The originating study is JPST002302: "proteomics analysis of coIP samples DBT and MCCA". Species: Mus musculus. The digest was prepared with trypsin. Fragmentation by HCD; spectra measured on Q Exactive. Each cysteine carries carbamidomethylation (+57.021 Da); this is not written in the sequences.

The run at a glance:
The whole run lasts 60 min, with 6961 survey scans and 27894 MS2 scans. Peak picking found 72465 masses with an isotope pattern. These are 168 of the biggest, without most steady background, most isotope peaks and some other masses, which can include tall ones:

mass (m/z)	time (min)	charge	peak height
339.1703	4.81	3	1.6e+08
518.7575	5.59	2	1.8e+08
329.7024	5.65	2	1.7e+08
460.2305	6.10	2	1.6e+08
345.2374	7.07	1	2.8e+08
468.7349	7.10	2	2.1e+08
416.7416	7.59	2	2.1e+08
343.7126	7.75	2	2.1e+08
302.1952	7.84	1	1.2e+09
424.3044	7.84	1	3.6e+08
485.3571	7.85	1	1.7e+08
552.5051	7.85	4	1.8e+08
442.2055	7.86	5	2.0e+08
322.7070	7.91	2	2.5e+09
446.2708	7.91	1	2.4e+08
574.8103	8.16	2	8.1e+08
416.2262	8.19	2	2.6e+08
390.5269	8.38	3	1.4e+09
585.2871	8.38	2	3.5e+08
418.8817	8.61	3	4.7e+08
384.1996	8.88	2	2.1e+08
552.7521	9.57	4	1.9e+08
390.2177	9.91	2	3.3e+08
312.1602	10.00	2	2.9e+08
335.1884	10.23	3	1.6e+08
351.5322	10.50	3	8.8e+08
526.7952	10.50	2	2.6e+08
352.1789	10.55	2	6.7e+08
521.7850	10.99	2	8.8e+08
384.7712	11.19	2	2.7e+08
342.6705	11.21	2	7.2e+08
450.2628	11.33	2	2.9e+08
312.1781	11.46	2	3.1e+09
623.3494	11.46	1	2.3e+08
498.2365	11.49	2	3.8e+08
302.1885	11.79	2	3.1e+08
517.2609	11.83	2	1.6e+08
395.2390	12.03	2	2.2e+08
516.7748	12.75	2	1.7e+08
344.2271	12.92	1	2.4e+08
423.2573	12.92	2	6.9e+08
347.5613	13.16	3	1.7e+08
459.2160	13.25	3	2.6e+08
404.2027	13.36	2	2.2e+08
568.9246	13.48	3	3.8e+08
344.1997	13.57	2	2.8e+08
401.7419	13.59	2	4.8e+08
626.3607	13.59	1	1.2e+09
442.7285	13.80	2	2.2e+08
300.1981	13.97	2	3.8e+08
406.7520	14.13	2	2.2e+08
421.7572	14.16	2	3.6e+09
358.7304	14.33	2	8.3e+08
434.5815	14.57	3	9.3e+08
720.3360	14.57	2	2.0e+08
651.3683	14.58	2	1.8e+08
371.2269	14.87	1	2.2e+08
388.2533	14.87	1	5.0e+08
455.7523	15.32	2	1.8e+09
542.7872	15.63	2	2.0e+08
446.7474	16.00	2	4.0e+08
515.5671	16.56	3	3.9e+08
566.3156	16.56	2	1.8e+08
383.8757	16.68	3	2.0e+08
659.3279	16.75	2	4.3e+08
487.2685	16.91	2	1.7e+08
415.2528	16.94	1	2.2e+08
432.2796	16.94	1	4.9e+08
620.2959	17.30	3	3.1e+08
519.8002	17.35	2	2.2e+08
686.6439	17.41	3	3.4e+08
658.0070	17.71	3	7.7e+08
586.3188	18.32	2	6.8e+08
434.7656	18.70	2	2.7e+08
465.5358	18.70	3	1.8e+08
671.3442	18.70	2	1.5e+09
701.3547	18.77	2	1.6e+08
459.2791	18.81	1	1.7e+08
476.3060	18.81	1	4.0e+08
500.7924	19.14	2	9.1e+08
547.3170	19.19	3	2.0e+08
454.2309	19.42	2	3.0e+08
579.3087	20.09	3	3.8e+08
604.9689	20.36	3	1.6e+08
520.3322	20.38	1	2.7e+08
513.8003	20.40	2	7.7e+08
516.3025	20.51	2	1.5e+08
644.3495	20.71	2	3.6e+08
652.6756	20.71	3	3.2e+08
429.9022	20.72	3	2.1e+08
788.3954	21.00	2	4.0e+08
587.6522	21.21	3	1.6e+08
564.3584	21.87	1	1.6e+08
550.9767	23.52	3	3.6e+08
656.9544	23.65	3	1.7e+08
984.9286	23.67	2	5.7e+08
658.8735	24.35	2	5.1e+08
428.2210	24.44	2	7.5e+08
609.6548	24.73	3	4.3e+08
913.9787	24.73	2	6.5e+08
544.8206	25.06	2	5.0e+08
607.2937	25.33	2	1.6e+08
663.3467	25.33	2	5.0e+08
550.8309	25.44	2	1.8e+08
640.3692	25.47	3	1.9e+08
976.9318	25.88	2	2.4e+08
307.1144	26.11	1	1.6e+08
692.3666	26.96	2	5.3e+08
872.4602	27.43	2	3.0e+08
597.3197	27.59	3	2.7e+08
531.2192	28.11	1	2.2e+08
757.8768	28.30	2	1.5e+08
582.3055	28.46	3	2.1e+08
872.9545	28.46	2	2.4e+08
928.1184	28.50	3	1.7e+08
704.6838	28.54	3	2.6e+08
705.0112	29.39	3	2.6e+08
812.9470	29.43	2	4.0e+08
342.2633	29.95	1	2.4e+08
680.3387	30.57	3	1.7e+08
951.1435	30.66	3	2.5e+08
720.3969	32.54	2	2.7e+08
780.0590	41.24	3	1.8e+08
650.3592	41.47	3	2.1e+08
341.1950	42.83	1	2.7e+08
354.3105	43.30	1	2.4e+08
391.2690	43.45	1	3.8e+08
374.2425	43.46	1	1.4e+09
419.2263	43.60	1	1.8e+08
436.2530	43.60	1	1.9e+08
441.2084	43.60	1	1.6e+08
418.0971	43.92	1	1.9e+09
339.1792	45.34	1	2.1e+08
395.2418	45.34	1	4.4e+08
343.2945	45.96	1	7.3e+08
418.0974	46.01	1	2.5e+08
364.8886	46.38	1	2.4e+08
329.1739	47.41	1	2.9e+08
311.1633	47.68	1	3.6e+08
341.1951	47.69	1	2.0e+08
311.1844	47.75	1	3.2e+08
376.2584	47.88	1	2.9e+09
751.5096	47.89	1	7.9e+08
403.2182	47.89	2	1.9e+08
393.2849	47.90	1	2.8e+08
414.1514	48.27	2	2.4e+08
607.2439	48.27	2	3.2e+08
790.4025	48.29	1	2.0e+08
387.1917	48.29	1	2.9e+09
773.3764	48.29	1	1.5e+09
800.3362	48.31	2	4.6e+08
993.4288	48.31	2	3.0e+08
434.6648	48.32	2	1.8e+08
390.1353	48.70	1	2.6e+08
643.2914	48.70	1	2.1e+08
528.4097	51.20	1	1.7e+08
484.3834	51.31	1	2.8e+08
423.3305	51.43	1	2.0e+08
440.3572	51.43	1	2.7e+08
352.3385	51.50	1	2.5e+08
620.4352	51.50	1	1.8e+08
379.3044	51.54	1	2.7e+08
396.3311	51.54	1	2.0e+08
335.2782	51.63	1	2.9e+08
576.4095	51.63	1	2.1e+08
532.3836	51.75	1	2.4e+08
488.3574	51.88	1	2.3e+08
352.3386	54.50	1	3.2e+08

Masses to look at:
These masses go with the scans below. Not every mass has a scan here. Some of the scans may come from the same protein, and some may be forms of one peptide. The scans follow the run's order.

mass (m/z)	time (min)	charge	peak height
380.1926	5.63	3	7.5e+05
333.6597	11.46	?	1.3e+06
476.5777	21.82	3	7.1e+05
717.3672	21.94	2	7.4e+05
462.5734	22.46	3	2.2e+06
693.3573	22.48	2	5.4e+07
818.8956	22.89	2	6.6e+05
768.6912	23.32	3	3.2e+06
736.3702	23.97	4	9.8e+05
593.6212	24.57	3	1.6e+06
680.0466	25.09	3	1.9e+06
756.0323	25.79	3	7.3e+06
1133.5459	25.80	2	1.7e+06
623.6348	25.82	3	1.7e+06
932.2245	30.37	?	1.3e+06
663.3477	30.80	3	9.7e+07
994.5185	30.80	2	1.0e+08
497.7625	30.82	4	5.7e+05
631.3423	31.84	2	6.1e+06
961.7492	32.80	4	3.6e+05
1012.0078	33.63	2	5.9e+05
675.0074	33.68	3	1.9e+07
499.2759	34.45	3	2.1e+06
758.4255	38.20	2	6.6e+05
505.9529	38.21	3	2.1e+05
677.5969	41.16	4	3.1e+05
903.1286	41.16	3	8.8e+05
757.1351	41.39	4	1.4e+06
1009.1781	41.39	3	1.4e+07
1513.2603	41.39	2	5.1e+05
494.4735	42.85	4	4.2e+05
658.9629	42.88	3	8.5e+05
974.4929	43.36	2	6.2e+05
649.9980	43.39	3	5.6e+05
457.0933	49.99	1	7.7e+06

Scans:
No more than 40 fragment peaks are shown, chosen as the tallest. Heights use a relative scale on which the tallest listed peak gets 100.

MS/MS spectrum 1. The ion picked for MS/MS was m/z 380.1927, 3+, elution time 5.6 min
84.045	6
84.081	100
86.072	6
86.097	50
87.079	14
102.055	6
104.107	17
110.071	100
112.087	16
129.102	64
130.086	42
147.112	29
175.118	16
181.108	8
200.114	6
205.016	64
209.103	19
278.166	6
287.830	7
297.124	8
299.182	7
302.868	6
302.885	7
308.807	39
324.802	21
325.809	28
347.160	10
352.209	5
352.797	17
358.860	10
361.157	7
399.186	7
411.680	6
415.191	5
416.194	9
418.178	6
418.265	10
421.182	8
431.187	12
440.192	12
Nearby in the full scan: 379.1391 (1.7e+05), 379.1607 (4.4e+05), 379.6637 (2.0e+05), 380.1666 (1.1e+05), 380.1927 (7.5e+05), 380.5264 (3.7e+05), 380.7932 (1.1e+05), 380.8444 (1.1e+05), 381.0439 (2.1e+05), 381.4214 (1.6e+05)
Best hit: HAEM[Oxidation]VHTGLK
Probability correct: 99%
Peak identities: {"147.11": "y1", "418.27": "y4", "278.17": "y5^2", "209.10": "b2", "361.16": "b6^2", "411.68": "b7^2", "440.19": "b8^2", "129.10": "y1-18", "130.09": "y1-17", "421.18": "b4-64", "431.19": "b8-18^2", "181.11": "a2", "358.86": "precursor-64^3", "84.05": "imm(E-18)", "84.08": "imm(K-17)", "86.10": "imm(L/I)", "102.06": "imm(E)", "110.07": "imm(H)"}

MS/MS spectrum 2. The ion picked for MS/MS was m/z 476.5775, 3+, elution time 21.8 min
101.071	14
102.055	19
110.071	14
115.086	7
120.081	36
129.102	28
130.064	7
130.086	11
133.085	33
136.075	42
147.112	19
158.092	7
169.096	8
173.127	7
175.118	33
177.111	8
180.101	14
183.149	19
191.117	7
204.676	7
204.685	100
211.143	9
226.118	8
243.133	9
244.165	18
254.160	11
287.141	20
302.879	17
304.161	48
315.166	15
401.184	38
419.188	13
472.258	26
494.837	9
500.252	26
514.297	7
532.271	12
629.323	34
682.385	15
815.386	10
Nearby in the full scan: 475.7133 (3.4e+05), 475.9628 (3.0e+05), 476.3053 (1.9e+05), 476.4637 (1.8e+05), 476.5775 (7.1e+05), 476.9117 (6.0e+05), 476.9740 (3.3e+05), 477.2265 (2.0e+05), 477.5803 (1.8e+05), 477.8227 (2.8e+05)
Best hit: [Delta:H(2)C(2)]-IM[Oxidation]NVIGEPIDER
Probability correct: 90%
Peak identities: {"175.12": "y1", "304.16": "y2", "419.19": "y3", "532.27": "y4", "629.32": "y5", "315.17": "y5^2", "815.39": "y7", "287.14": "b2", "401.18": "b3", "500.25": "b4", "158.09": "y1-17", "472.26": "a4", "102.06": "imm(E)"}

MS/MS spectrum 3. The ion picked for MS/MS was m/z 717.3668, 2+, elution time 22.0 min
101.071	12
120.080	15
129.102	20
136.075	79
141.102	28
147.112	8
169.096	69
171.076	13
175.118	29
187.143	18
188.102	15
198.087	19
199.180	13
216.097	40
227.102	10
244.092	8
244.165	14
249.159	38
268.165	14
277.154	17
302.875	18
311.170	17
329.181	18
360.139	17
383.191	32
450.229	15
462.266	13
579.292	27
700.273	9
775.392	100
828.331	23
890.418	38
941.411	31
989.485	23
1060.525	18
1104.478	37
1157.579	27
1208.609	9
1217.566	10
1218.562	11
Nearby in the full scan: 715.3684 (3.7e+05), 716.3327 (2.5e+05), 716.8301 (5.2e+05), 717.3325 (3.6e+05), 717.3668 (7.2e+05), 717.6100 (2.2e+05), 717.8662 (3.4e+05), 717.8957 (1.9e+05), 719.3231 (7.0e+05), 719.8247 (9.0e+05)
Best hit: IYPAVDPLDSTSR
Probability correct: 99%
Peak identities: {"175.12": "y1", "450.23": "y4", "775.39": "y7", "890.42": "y8", "989.49": "y9", "1060.53": "y10", "1157.58": "y11", "579.29": "y11^2", "277.15": "b2", "249.16": "a2", "141.10": "internal-PA-28", "169.10": "internal-PA", "268.17": "internal-PAV", "383.19": "internal-PAVD", "136.08": "imm(Y)"}

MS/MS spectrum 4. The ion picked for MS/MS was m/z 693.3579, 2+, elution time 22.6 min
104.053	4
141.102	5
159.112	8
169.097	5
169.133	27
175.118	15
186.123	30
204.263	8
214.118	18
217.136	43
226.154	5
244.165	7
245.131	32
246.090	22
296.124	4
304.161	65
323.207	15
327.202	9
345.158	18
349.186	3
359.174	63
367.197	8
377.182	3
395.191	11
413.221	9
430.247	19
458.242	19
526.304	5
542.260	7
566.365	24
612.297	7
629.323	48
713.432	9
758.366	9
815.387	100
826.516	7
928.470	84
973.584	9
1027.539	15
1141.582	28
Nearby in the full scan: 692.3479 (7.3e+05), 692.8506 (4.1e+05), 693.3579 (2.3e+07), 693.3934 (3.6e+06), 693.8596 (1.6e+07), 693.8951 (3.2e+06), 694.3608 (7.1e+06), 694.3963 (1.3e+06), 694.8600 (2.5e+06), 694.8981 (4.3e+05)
Compared with scan 2, the neutral mass is about 42.01 Da lighter. Recurring here: that scan's y1, y2, y5 and y7. Moved by the same mass: that scan's b2 to 245.13, b3 to 359.17, b4 to 458.24.
Best hit: IMNVIGEPIDER
Probability correct: 99%
Peak identities: {"175.12": "y1", "304.16": "y2", "629.32": "y5", "758.37": "y6", "815.39": "y7", "928.47": "y8", "1027.54": "y9", "1141.58": "y10", "245.13": "b2", "359.17": "b3", "458.24": "b4", "612.30": "y5-17", "217.14": "a2", "430.25": "a4", "186.12": "internal-NV-28", "214.12": "internal-NV", "246.09": "internal-MN", "327.20": "internal-NVI", "345.16": "internal-MNV", "104.05": "imm(M)"}

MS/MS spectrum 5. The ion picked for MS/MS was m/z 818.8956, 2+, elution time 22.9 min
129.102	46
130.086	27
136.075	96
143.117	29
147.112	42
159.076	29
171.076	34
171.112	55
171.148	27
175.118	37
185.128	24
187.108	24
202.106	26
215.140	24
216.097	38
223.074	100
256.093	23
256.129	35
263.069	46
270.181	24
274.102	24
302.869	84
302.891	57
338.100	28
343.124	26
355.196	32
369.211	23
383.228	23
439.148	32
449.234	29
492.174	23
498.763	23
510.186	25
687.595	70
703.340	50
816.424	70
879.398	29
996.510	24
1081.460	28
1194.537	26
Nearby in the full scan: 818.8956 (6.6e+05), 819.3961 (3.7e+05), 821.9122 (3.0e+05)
Best hit: IPSAVGYQPTLATDM[Oxidation]G
Probability correct: 90%
Peak identities: {"223.07": "y2", "338.10": "y3", "439.15": "y4", "510.19": "y5", "369.21": "b4", "816.42": "b8", "159.08": "y2-64", "274.10": "y3-64", "492.17": "y5-18", "996.51": "b10-18", "270.18": "a3", "256.13": "internal-PSA", "355.20": "internal-PSAV", "383.23": "internal-PTLA", "136.08": "imm(Y)"}

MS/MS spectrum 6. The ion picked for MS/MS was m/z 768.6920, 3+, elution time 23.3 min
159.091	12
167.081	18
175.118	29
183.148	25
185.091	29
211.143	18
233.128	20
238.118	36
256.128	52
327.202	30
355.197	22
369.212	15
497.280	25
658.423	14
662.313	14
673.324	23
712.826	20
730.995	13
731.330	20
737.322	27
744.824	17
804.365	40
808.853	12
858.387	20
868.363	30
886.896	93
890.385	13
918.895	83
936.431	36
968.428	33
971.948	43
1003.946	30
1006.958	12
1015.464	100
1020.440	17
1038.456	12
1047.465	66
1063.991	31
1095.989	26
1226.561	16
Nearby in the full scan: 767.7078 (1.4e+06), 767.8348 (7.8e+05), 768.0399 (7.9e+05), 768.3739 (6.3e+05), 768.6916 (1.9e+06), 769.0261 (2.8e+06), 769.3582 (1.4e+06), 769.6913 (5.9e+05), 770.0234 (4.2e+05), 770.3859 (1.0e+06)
Best hit: IPSAVGYQPTLATDMGTM[Oxidation]QER and a sodium ion in place of a proton (+21.982 Da), position not fixed by the fragments
Probability correct: 90%
Peak identities: {"175.12": "y1", "737.32": "y6", "868.36": "y7", "744.82": "y13^2", "808.85": "y14^2", "890.39": "y15^2", "918.90": "y16^2", "968.43": "y17^2", "1003.95": "y18^2", "1047.47": "y19^2", "1095.99": "y20^2", "731.00": "y20^3", "211.14": "b2", "369.21": "b4", "673.32": "y6-64", "804.37": "y7-64", "712.83": "y13-64^2", "858.39": "y15-64^2", "886.90": "y16-64^2", "936.43": "y17-64^2", "971.95": "y18-64^2", "1015.46": "y19-64^2", "1038.46": "y19-18^2", "1063.99": "y20-64^2", "183.15": "a2", "238.12": "internal-PSA-18", "256.13": "internal-PSA", "355.20": "internal-PSAV", "731.33": "y20^3 iso1"}

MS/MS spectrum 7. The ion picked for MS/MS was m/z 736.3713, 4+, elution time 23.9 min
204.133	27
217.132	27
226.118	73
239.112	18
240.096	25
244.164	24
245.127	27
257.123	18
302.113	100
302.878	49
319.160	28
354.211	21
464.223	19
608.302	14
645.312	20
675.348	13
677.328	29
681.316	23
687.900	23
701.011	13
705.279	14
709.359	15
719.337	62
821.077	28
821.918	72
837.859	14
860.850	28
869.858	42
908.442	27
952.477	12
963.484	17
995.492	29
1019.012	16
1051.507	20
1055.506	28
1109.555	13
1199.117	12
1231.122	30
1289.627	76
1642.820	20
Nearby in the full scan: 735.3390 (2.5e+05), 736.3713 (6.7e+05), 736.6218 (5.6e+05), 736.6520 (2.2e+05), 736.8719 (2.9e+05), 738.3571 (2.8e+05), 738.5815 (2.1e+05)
Best hit: QQPQPFVQSM[Oxidation]LPQKPHFGAVEETFR
Probability correct: 90%
Peak identities: {"681.32": "y5", "908.44": "y8", "1055.51": "y9", "1289.63": "y11", "645.31": "y11^2", "709.36": "y12^2", "1642.82": "y14", "821.92": "y14^2", "995.49": "y17^2", "1231.12": "y21^2", "821.08": "y21^3", "257.12": "b2", "1199.12": "y21-64^2", "239.11": "b2-18", "240.10": "b2-17", "464.22": "b4-18", "354.21": "internal-PQK"}

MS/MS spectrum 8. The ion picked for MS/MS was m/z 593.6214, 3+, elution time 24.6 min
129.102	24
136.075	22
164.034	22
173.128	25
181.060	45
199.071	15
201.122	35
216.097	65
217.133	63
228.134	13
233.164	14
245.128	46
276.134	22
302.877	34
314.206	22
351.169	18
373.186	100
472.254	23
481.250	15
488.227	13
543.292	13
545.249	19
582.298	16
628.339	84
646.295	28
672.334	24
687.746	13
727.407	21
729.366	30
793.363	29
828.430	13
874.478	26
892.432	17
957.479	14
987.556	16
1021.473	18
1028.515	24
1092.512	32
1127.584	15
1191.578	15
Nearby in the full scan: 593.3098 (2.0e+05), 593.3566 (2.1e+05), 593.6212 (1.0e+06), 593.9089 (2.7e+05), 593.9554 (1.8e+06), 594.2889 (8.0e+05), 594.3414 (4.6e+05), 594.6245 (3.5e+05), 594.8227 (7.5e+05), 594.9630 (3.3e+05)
Best hit: SQPFQVAEVFTGHM[Oxidation]GK
Probability correct: 99%
Peak identities: {"351.17": "y3", "488.23": "y4", "545.25": "y5", "646.30": "y6", "793.36": "y7", "892.43": "y8", "1021.47": "y9", "1092.51": "y10", "1191.58": "y11", "216.10": "b2", "129.10": "y1-18", "481.25": "y5-64", "582.30": "y6-64", "729.37": "y7-64", "828.43": "y8-64", "957.48": "y9-64", "1028.52": "y10-64", "1127.58": "y11-64", "199.07": "b2-17", "373.19": "internal-QPF", "472.25": "internal-PFQV", "543.29": "internal-PFQVA", "672.33": "internal-PFQVAE"}

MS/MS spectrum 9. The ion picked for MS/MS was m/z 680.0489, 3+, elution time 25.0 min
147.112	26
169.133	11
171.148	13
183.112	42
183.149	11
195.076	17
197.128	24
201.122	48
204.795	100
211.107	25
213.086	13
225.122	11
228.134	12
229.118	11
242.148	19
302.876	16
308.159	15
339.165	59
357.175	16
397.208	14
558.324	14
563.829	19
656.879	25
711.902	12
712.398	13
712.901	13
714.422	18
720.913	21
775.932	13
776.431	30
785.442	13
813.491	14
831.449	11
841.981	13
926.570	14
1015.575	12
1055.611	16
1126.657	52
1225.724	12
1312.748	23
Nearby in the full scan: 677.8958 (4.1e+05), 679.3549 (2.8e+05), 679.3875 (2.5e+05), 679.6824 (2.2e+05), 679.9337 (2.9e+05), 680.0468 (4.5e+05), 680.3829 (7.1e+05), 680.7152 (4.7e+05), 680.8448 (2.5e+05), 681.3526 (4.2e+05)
Best hit: EVQLQQSVAELVRPGASVK
Probability correct: 99%
Peak identities: {"147.11": "y1", "558.32": "y6", "714.42": "y7", "813.49": "y8", "926.57": "y9", "1055.61": "y10", "1126.66": "y11", "563.83": "y11^2", "1225.72": "y12", "1312.75": "y13", "656.88": "y13^2", "720.91": "y14^2", "229.12": "b2", "357.18": "b3", "711.90": "y14-18^2", "712.40": "y14-17^2", "775.93": "y15-18^2", "776.43": "y15-17^2", "211.11": "b2-18", "339.17": "b3-18", "201.12": "a2", "228.13": "internal-VQ", "242.15": "internal-QL", "712.90": "y14-17^2 iso1"}

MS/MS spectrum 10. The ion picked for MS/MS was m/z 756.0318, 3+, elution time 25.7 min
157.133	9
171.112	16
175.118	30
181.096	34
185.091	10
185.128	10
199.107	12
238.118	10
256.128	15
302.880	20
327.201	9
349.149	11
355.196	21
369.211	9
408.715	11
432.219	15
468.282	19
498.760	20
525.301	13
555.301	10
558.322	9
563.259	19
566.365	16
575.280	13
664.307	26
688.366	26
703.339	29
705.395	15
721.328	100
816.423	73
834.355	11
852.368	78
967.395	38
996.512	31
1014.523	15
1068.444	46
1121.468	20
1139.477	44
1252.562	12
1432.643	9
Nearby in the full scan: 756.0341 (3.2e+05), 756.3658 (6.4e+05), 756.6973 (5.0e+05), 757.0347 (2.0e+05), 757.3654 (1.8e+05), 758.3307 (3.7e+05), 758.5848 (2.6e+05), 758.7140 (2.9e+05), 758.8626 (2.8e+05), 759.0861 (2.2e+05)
Against scan 5, the neutral mass is about 629.30 Da heavier. The peaks in common include that scan's b4 and b8. Moved by the same mass: that scan's y2 to 852.37 (y7 here), y3 to 967.40 (y8 here), y4 to 1068.44 (y9 here), y5 to 1139.48 (y10 here).
Best hit: IPSAVGYQPTLATDMGTMQER
Probability correct: 99%
Peak identities: {"175.12": "y1", "432.22": "y3", "563.26": "y4", "664.31": "y5", "721.33": "y6", "852.37": "y7", "967.40": "y8", "1068.44": "y9", "1139.48": "y10", "1252.56": "y11", "369.21": "b4", "468.28": "b5", "525.30": "b6", "688.37": "b7", "816.42": "b8", "1014.52": "b10", "834.36": "y7-18", "1121.47": "y10-18", "1432.64": "y13-18", "996.51": "b10-18", "157.13": "internal-LA-28", "171.11": "internal-AV", "181.10": "internal-PT-18", "185.09": "internal-PS", "185.13": "internal-LA", "199.11": "internal-PT", "238.12": "internal-PSA-18", "256.13": "internal-PSA", "349.15": "internal-GYQ", "355.20": "internal-PSAV", "575.28": "internal-PSAVGY"}

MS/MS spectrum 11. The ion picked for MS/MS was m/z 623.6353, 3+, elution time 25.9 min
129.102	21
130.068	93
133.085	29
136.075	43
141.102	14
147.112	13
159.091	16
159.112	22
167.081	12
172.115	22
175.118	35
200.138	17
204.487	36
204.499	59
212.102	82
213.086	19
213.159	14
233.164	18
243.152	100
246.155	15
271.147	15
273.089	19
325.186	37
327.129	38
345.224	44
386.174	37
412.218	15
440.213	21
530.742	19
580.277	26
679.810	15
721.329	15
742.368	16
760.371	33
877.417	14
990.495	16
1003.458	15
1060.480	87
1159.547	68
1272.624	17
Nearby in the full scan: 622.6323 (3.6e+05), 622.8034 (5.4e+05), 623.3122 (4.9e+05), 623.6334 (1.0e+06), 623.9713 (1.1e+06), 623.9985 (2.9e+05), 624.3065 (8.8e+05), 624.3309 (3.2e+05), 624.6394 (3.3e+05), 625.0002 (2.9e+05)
Best hit: [Delta:H(2)C(2)]-IMDPNIVGNEHYDVAR
Probability correct: 85%
Peak identities: {"175.12": "y1", "246.16": "y2", "345.22": "y3", "760.37": "y6", "1003.46": "y8", "1060.48": "y9", "530.74": "y9^2", "1159.55": "y10", "580.28": "y10^2", "1272.62": "y11", "742.37": "y13^2", "271.15": "b2", "386.17": "b3", "243.15": "a2", "212.10": "internal-PN", "213.09": "internal-DP", "213.16": "internal-IV", "325.19": "internal-PNI", "327.13": "internal-DPN", "440.21": "internal-DPNI", "136.08": "imm(Y)"}

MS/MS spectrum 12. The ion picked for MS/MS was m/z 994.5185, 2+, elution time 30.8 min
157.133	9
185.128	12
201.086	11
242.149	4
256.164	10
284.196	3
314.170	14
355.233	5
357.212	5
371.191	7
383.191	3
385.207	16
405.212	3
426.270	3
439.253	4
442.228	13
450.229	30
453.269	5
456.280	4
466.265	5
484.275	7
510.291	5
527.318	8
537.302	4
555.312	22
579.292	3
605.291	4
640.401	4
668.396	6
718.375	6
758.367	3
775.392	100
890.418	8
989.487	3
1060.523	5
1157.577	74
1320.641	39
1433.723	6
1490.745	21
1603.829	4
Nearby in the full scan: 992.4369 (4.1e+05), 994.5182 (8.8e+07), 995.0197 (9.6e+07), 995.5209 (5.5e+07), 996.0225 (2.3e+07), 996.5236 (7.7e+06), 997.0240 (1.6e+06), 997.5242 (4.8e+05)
Against scan 3, the neutral mass is about 554.30 Da heavier. Recurring here: scan 3's y4, y7, y8, y9, y10, y11 and y11^2.
Best hit: AIAELGIYPAVDPLDSTSR
Probability correct: 99%
Peak identities: {"450.23": "y4", "775.39": "y7", "890.42": "y8", "989.49": "y9", "1060.52": "y10", "1157.58": "y11", "579.29": "y11^2", "1320.64": "y12", "1433.72": "y13", "1490.75": "y14", "1603.83": "y15", "185.13": "b2", "256.16": "b3", "385.21": "b4", "555.31": "b6", "668.40": "b7", "758.37": "y7-17", "537.30": "b6-18", "157.13": "a2", "357.21": "a4", "527.32": "a6", "640.40": "a7", "201.09": "internal-AE", "284.20": "internal-LGI", "314.17": "internal-IAE", "371.19": "internal-AELG", "383.19": "internal-PAVD"}

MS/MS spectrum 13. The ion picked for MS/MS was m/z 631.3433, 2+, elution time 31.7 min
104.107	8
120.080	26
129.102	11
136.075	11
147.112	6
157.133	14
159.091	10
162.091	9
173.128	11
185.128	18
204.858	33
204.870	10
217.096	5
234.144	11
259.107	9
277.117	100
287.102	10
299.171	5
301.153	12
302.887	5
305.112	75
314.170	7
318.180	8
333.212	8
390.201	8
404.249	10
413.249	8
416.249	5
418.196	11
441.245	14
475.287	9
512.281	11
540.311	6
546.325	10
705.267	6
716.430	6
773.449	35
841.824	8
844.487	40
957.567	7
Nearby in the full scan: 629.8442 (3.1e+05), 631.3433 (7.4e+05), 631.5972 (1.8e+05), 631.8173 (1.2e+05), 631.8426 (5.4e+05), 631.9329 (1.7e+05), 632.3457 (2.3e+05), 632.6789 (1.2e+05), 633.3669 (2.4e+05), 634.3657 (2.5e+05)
Best hit: none found

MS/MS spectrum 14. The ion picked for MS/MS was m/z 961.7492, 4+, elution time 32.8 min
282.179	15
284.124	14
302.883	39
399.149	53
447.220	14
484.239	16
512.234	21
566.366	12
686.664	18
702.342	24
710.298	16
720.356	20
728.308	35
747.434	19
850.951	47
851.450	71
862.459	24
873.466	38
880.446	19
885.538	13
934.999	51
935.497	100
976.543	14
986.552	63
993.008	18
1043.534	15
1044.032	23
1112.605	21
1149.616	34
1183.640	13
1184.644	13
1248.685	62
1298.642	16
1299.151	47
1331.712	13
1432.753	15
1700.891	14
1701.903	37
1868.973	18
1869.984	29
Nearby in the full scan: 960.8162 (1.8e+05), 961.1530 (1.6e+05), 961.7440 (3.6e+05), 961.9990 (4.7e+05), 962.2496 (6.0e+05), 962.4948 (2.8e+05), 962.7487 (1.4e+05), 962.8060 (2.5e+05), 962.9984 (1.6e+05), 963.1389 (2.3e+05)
Best hit: KGSITSVQ[Deamidated]AIYVPADDLTDPAPATTFAHLDATTVLSR
Probability correct: 75%
Peak identities: {"747.43": "y7", "862.46": "y8", "1112.61": "y10", "1183.64": "y11", "1700.89": "y16", "850.95": "y16^2", "1868.97": "y18", "935.00": "y18^2", "1298.64": "y25^2", "873.47": "b9", "986.55": "b10", "1149.62": "b11", "1248.69": "b12", "880.45": "b17^2", "284.12": "internal-PAD", "399.15": "internal-PADD", "512.23": "internal-PADDL", "851.45": "y16^2 iso1", "935.50": "y18^2 iso1", "1184.64": "y11 iso1", "1299.15": "y25^2 iso1", "1869.98": "y18 iso1"}

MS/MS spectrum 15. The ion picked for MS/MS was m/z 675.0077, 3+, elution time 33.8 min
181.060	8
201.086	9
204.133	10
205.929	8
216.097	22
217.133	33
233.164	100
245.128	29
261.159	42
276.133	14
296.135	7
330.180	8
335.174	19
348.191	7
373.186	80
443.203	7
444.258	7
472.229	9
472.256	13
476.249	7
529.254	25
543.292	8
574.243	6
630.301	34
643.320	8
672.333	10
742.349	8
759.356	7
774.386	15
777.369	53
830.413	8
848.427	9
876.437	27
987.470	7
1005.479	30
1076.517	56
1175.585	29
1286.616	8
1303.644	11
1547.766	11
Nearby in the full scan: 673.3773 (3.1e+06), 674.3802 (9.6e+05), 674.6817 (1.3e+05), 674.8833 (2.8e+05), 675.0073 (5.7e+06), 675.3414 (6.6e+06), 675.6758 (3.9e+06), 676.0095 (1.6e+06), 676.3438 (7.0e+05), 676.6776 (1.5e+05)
Best hit: FLSQPFQVAEVFTGHMGK
Probability correct: 99%
Peak identities: {"204.13": "y2", "335.17": "y3", "472.23": "y4", "529.25": "y5", "630.30": "y6", "777.37": "y7", "876.44": "y8", "1005.48": "y9", "1076.52": "y10", "1175.59": "y11", "1303.64": "y12", "1547.77": "y14", "774.39": "y14^2", "261.16": "b2", "348.19": "b3", "476.25": "b4", "848.43": "b7", "759.36": "y7-18", "987.47": "y9-18", "1286.62": "y12-17", "643.32": "y12-18^2", "330.18": "b3-18", "830.41": "b7-18", "233.16": "a2", "201.09": "internal-AE", "216.10": "internal-SQ", "217.13": "internal-PF-28", "245.13": "internal-PF", "276.13": "internal-FQ", "296.14": "internal-TGH", "373.19": "internal-QPF", "443.20": "internal-FTGH", "472.26": "internal-PFQV", "543.29": "internal-PFQVA", "672.33": "internal-PFQVAE"}

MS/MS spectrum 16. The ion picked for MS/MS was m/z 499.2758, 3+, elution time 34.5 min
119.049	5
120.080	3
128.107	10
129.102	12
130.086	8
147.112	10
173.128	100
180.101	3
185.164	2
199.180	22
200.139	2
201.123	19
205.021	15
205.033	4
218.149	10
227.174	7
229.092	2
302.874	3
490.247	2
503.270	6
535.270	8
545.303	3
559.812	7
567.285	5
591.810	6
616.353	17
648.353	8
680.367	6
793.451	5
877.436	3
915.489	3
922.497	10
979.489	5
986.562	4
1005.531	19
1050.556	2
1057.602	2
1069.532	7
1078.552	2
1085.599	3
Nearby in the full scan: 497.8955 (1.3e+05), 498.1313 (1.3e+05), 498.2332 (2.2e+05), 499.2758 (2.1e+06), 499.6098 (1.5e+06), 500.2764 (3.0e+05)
Best hit: no confident match

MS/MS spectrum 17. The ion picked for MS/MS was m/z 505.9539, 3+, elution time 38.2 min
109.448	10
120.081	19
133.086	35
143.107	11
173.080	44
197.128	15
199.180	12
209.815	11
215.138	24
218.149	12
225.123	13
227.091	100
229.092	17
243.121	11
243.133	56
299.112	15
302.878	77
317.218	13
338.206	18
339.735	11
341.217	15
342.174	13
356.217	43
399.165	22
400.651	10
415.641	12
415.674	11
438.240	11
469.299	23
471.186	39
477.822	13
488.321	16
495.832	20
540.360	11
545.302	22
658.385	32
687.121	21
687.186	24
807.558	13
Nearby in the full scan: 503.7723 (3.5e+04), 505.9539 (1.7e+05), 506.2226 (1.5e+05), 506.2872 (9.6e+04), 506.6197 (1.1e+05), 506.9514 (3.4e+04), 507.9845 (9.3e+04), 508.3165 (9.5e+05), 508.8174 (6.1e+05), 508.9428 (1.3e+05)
Best hit: [Acetyl]-TVLIM[Oxidation]ELINNVAK
Probability correct: 90%
Peak identities: {"218.15": "y2", "317.22": "y3", "545.30": "y5", "658.39": "y6", "243.13": "b2", "356.22": "b3", "469.30": "b4", "225.12": "b2-18", "338.21": "b3-18", "215.14": "a2", "341.22": "internal-LIN", "342.17": "internal-INN"}

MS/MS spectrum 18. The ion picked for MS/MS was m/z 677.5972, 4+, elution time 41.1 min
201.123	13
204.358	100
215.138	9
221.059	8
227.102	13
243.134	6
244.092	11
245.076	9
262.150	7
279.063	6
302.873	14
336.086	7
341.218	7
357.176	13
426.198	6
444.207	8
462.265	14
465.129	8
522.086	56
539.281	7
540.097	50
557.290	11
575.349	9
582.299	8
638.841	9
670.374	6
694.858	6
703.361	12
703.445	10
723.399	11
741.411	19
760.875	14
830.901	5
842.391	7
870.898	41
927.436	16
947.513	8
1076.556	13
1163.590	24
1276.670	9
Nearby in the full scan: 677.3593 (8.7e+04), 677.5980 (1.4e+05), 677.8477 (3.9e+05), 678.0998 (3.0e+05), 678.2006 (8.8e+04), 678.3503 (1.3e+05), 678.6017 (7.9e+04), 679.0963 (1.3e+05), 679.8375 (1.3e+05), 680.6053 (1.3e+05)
Best hit: SLQDIIAILGM[Dioxidation]DELSEEDKLTVSR
Probability correct: 90%
Peak identities: {"262.15": "y2", "462.27": "y4", "575.35": "y5", "703.45": "y6", "947.51": "y8", "1076.56": "y9", "1163.59": "y10", "582.30": "y10^2", "1276.67": "y11", "638.84": "y11^2", "703.36": "y12^2", "760.88": "y13^2", "842.39": "y14^2", "870.90": "y15^2", "927.44": "y16^2", "201.12": "b2", "444.21": "b4", "557.29": "b5", "670.37": "b6", "741.41": "b7", "426.20": "b4-18", "539.28": "b5-18", "723.40": "b7-18", "215.14": "internal-LT", "221.06": "internal-GM[Dioxidation]", "243.13": "internal-EL", "244.09": "internal-QD", "245.08": "internal-DE", "279.06": "internal-M[Dioxidation]D", "336.09": "internal-GM[Dioxidation]D", "357.18": "internal-LQD", "465.13": "internal-GM[Dioxidation]DE"}

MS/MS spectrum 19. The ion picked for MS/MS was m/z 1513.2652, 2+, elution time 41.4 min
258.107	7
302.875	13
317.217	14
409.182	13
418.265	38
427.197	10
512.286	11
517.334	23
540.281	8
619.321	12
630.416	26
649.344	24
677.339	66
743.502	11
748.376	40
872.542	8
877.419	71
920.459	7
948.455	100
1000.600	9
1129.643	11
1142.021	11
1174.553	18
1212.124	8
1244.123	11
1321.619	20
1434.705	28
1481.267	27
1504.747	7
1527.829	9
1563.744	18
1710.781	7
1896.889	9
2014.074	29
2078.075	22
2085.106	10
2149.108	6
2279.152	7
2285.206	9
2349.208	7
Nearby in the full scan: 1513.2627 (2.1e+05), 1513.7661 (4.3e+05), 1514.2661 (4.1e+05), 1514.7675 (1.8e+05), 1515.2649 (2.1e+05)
Best hit: [Gln->pyro-Glu]-QFAPIHAEAPEFIEM[Oxidation]SVEQEILVTGIK
Probability correct: 98%
Peak identities: {"317.22": "y3", "418.27": "y4", "517.33": "y5", "630.42": "y6", "743.50": "y7", "872.54": "y8", "1000.60": "y9", "1129.64": "y10", "2078.08": "y18", "2149.11": "y19", "427.20": "b4", "540.28": "b5", "677.34": "b6", "748.38": "b7", "877.42": "b8", "948.46": "b9", "1174.55": "b11", "1321.62": "b12", "1434.71": "b13", "1563.74": "b14", "1710.78": "b15", "1896.89": "b17", "1142.02": "b20^2", "1527.83": "y14-64", "2014.07": "y18-64", "2085.11": "y19-64", "409.18": "b4-18", "512.29": "a5", "649.34": "a6", "920.46": "a9", "1481.27": "precursor-64^2", "1504.75": "precursor-17^2", "258.11": "internal-EQ", "619.32": "internal-PIHAEA"}

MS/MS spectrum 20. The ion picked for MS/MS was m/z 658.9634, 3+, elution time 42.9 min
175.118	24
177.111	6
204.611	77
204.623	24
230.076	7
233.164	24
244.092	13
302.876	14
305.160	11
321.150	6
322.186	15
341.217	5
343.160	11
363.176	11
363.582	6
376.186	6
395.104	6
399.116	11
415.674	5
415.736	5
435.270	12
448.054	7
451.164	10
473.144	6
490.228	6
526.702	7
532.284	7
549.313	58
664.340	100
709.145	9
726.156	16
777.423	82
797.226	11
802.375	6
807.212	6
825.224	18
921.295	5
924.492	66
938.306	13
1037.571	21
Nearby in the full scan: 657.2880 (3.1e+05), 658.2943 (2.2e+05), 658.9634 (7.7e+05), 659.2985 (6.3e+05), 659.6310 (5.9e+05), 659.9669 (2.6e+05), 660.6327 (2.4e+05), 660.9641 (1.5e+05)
Best hit: DQEGQDVLLFIDNIFR, carrying an iron(III) ion in place of three protons (+52.911 Da) at an undetermined site
Probability correct: 90%
Peak identities: {"175.12": "y1", "322.19": "y2", "435.27": "y3", "549.31": "y4", "664.34": "y5", "777.42": "y6", "924.49": "y7", "1037.57": "y8", "244.09": "b2", "726.16": "b6", "825.22": "b7", "938.31": "b8", "305.16": "y2-17", "532.28": "y4-17", "807.21": "b7-18", "797.23": "a7", "230.08": "internal-DN", "343.16": "internal-IDN", "376.19": "internal-FID", "490.23": "internal-FIDN"}

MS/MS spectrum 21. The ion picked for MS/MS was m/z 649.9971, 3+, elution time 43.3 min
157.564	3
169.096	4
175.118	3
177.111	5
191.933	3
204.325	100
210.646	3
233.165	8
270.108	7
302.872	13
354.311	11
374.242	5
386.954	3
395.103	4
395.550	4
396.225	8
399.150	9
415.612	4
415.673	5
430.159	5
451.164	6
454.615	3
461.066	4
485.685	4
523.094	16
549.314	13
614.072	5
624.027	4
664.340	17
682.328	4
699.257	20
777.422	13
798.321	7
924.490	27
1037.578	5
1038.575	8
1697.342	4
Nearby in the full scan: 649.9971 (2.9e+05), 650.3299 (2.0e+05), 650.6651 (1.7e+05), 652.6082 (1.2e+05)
Relative to scan 20, the neutral mass is about 26.90 Da lighter. The peaks in common include that scan's y1, y4, y5, y6, y7 and y8. Moved by the same mass: that scan's b6 to 699.26, b7 to 798.32.
Best hit: [Delta:H(2)C(2)]-DQEGQDVLLFIDNIFR
Probability correct: 85%
Peak identities: {"175.12": "y1", "549.31": "y4", "664.34": "y5", "777.42": "y6", "924.49": "y7", "1037.58": "y8", "270.11": "b2", "399.15": "b3", "699.26": "b6", "798.32": "b7", "374.24": "internal-LLF", "430.16": "internal-EGQD"}

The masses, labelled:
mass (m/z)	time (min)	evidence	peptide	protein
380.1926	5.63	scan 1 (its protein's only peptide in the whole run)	HAEM[Oxidation]VHTGLK	Cap1 (rests on one peptide)
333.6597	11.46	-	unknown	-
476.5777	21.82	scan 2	[Delta:H(2)C(2)]-IM[Oxidation]NVIGEPIDER	Atp5f1b
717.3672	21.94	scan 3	IYPAVDPLDSTSR	Atp5f1b
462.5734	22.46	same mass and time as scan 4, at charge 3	IMNVIGEPIDER	Atp5f1b
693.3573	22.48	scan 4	IMNVIGEPIDER	Atp5f1b
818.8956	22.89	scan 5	IPSAVGYQPTLATDM[Oxidation]G	Atp5f1b
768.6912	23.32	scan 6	IPSAVGYQPTLATDMGTM[Oxidation]QER and a sodium ion in place of a proton (+21.982 Da), position not fixed by the fragments	Atp5f1b
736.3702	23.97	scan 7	QQPQPFVQSM[Oxidation]LPQKPHFGAVEETFR	Hsdl2
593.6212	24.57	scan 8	SQPFQVAEVFTGHM[Oxidation]GK	Atp5f1b
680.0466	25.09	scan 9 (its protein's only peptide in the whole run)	EVQLQQSVAELVRPGASVK	Ighv14-3 (rests on one peptide)
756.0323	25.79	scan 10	IPSAVGYQPTLATDMGTMQER	Atp5f1b
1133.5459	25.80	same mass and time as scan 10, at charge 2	IPSAVGYQPTLATDMGTMQER	Atp5f1b
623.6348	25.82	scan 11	[Delta:H(2)C(2)]-IMDPNIVGNEHYDVAR	Atp5f1b
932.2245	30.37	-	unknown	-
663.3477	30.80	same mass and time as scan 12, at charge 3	AIAELGIYPAVDPLDSTSR	Atp5f1b
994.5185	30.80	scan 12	AIAELGIYPAVDPLDSTSR	Atp5f1b
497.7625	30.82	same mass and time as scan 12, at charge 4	AIAELGIYPAVDPLDSTSR	Atp5f1b
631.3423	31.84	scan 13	unknown	-
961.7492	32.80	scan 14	KGSITSVQ[Deamidated]AIYVPADDLTDPAPATTFAHLDATTVLSR (uncertain)	Atp5f1b, if the peptide is right
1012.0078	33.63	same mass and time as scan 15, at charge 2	FLSQPFQVAEVFTGHMGK	Atp5f1b
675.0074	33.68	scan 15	FLSQPFQVAEVFTGHMGK	Atp5f1b
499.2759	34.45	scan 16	unknown	-
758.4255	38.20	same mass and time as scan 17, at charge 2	[Acetyl]-TVLIM[Oxidation]ELINNVAK	Atp5f1b
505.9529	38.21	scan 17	[Acetyl]-TVLIM[Oxidation]ELINNVAK	Atp5f1b
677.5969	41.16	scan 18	SLQDIIAILGM[Dioxidation]DELSEEDKLTVSR	Atp5f1b
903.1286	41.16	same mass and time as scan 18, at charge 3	SLQDIIAILGM[Dioxidation]DELSEEDKLTVSR	Atp5f1b
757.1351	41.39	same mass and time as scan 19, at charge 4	[Gln->pyro-Glu]-QFAPIHAEAPEFIEM[Oxidation]SVEQEILVTGIK	Atp5f1b
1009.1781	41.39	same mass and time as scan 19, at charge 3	[Gln->pyro-Glu]-QFAPIHAEAPEFIEM[Oxidation]SVEQEILVTGIK	Atp5f1b
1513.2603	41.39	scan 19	[Gln->pyro-Glu]-QFAPIHAEAPEFIEM[Oxidation]SVEQEILVTGIK	Atp5f1b
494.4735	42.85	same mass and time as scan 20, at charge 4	DQEGQDVLLFIDNIFR plus an iron(III) ion in place of three protons (+52.911 Da), site not determined	Atp5f1b
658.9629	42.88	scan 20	DQEGQDVLLFIDNIFR with an iron(III) ion in place of three protons (+52.911 Da) (unlocalised)	Atp5f1b
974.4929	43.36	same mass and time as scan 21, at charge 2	[Delta:H(2)C(2)]-DQEGQDVLLFIDNIFR	Atp5f1b
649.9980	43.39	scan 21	[Delta:H(2)C(2)]-DQEGQDVLLFIDNIFR	Atp5f1b
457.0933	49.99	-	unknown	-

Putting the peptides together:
- Scans 2, 3, 4, 5, 6, 8, 10, 11, 12, 15, 17, 18, 19, 20 and 21: 12 peptides of ATP synthase F(1) complex catalytic subunit beta, mitochondrial (Atp5f1b, P56480). These scans cover residues 144-155, 162-188, 213-225, 295-310, 325-345, 388-422, 433-456 and 463-480 of its 529 residues. Scan 14 may belong here too.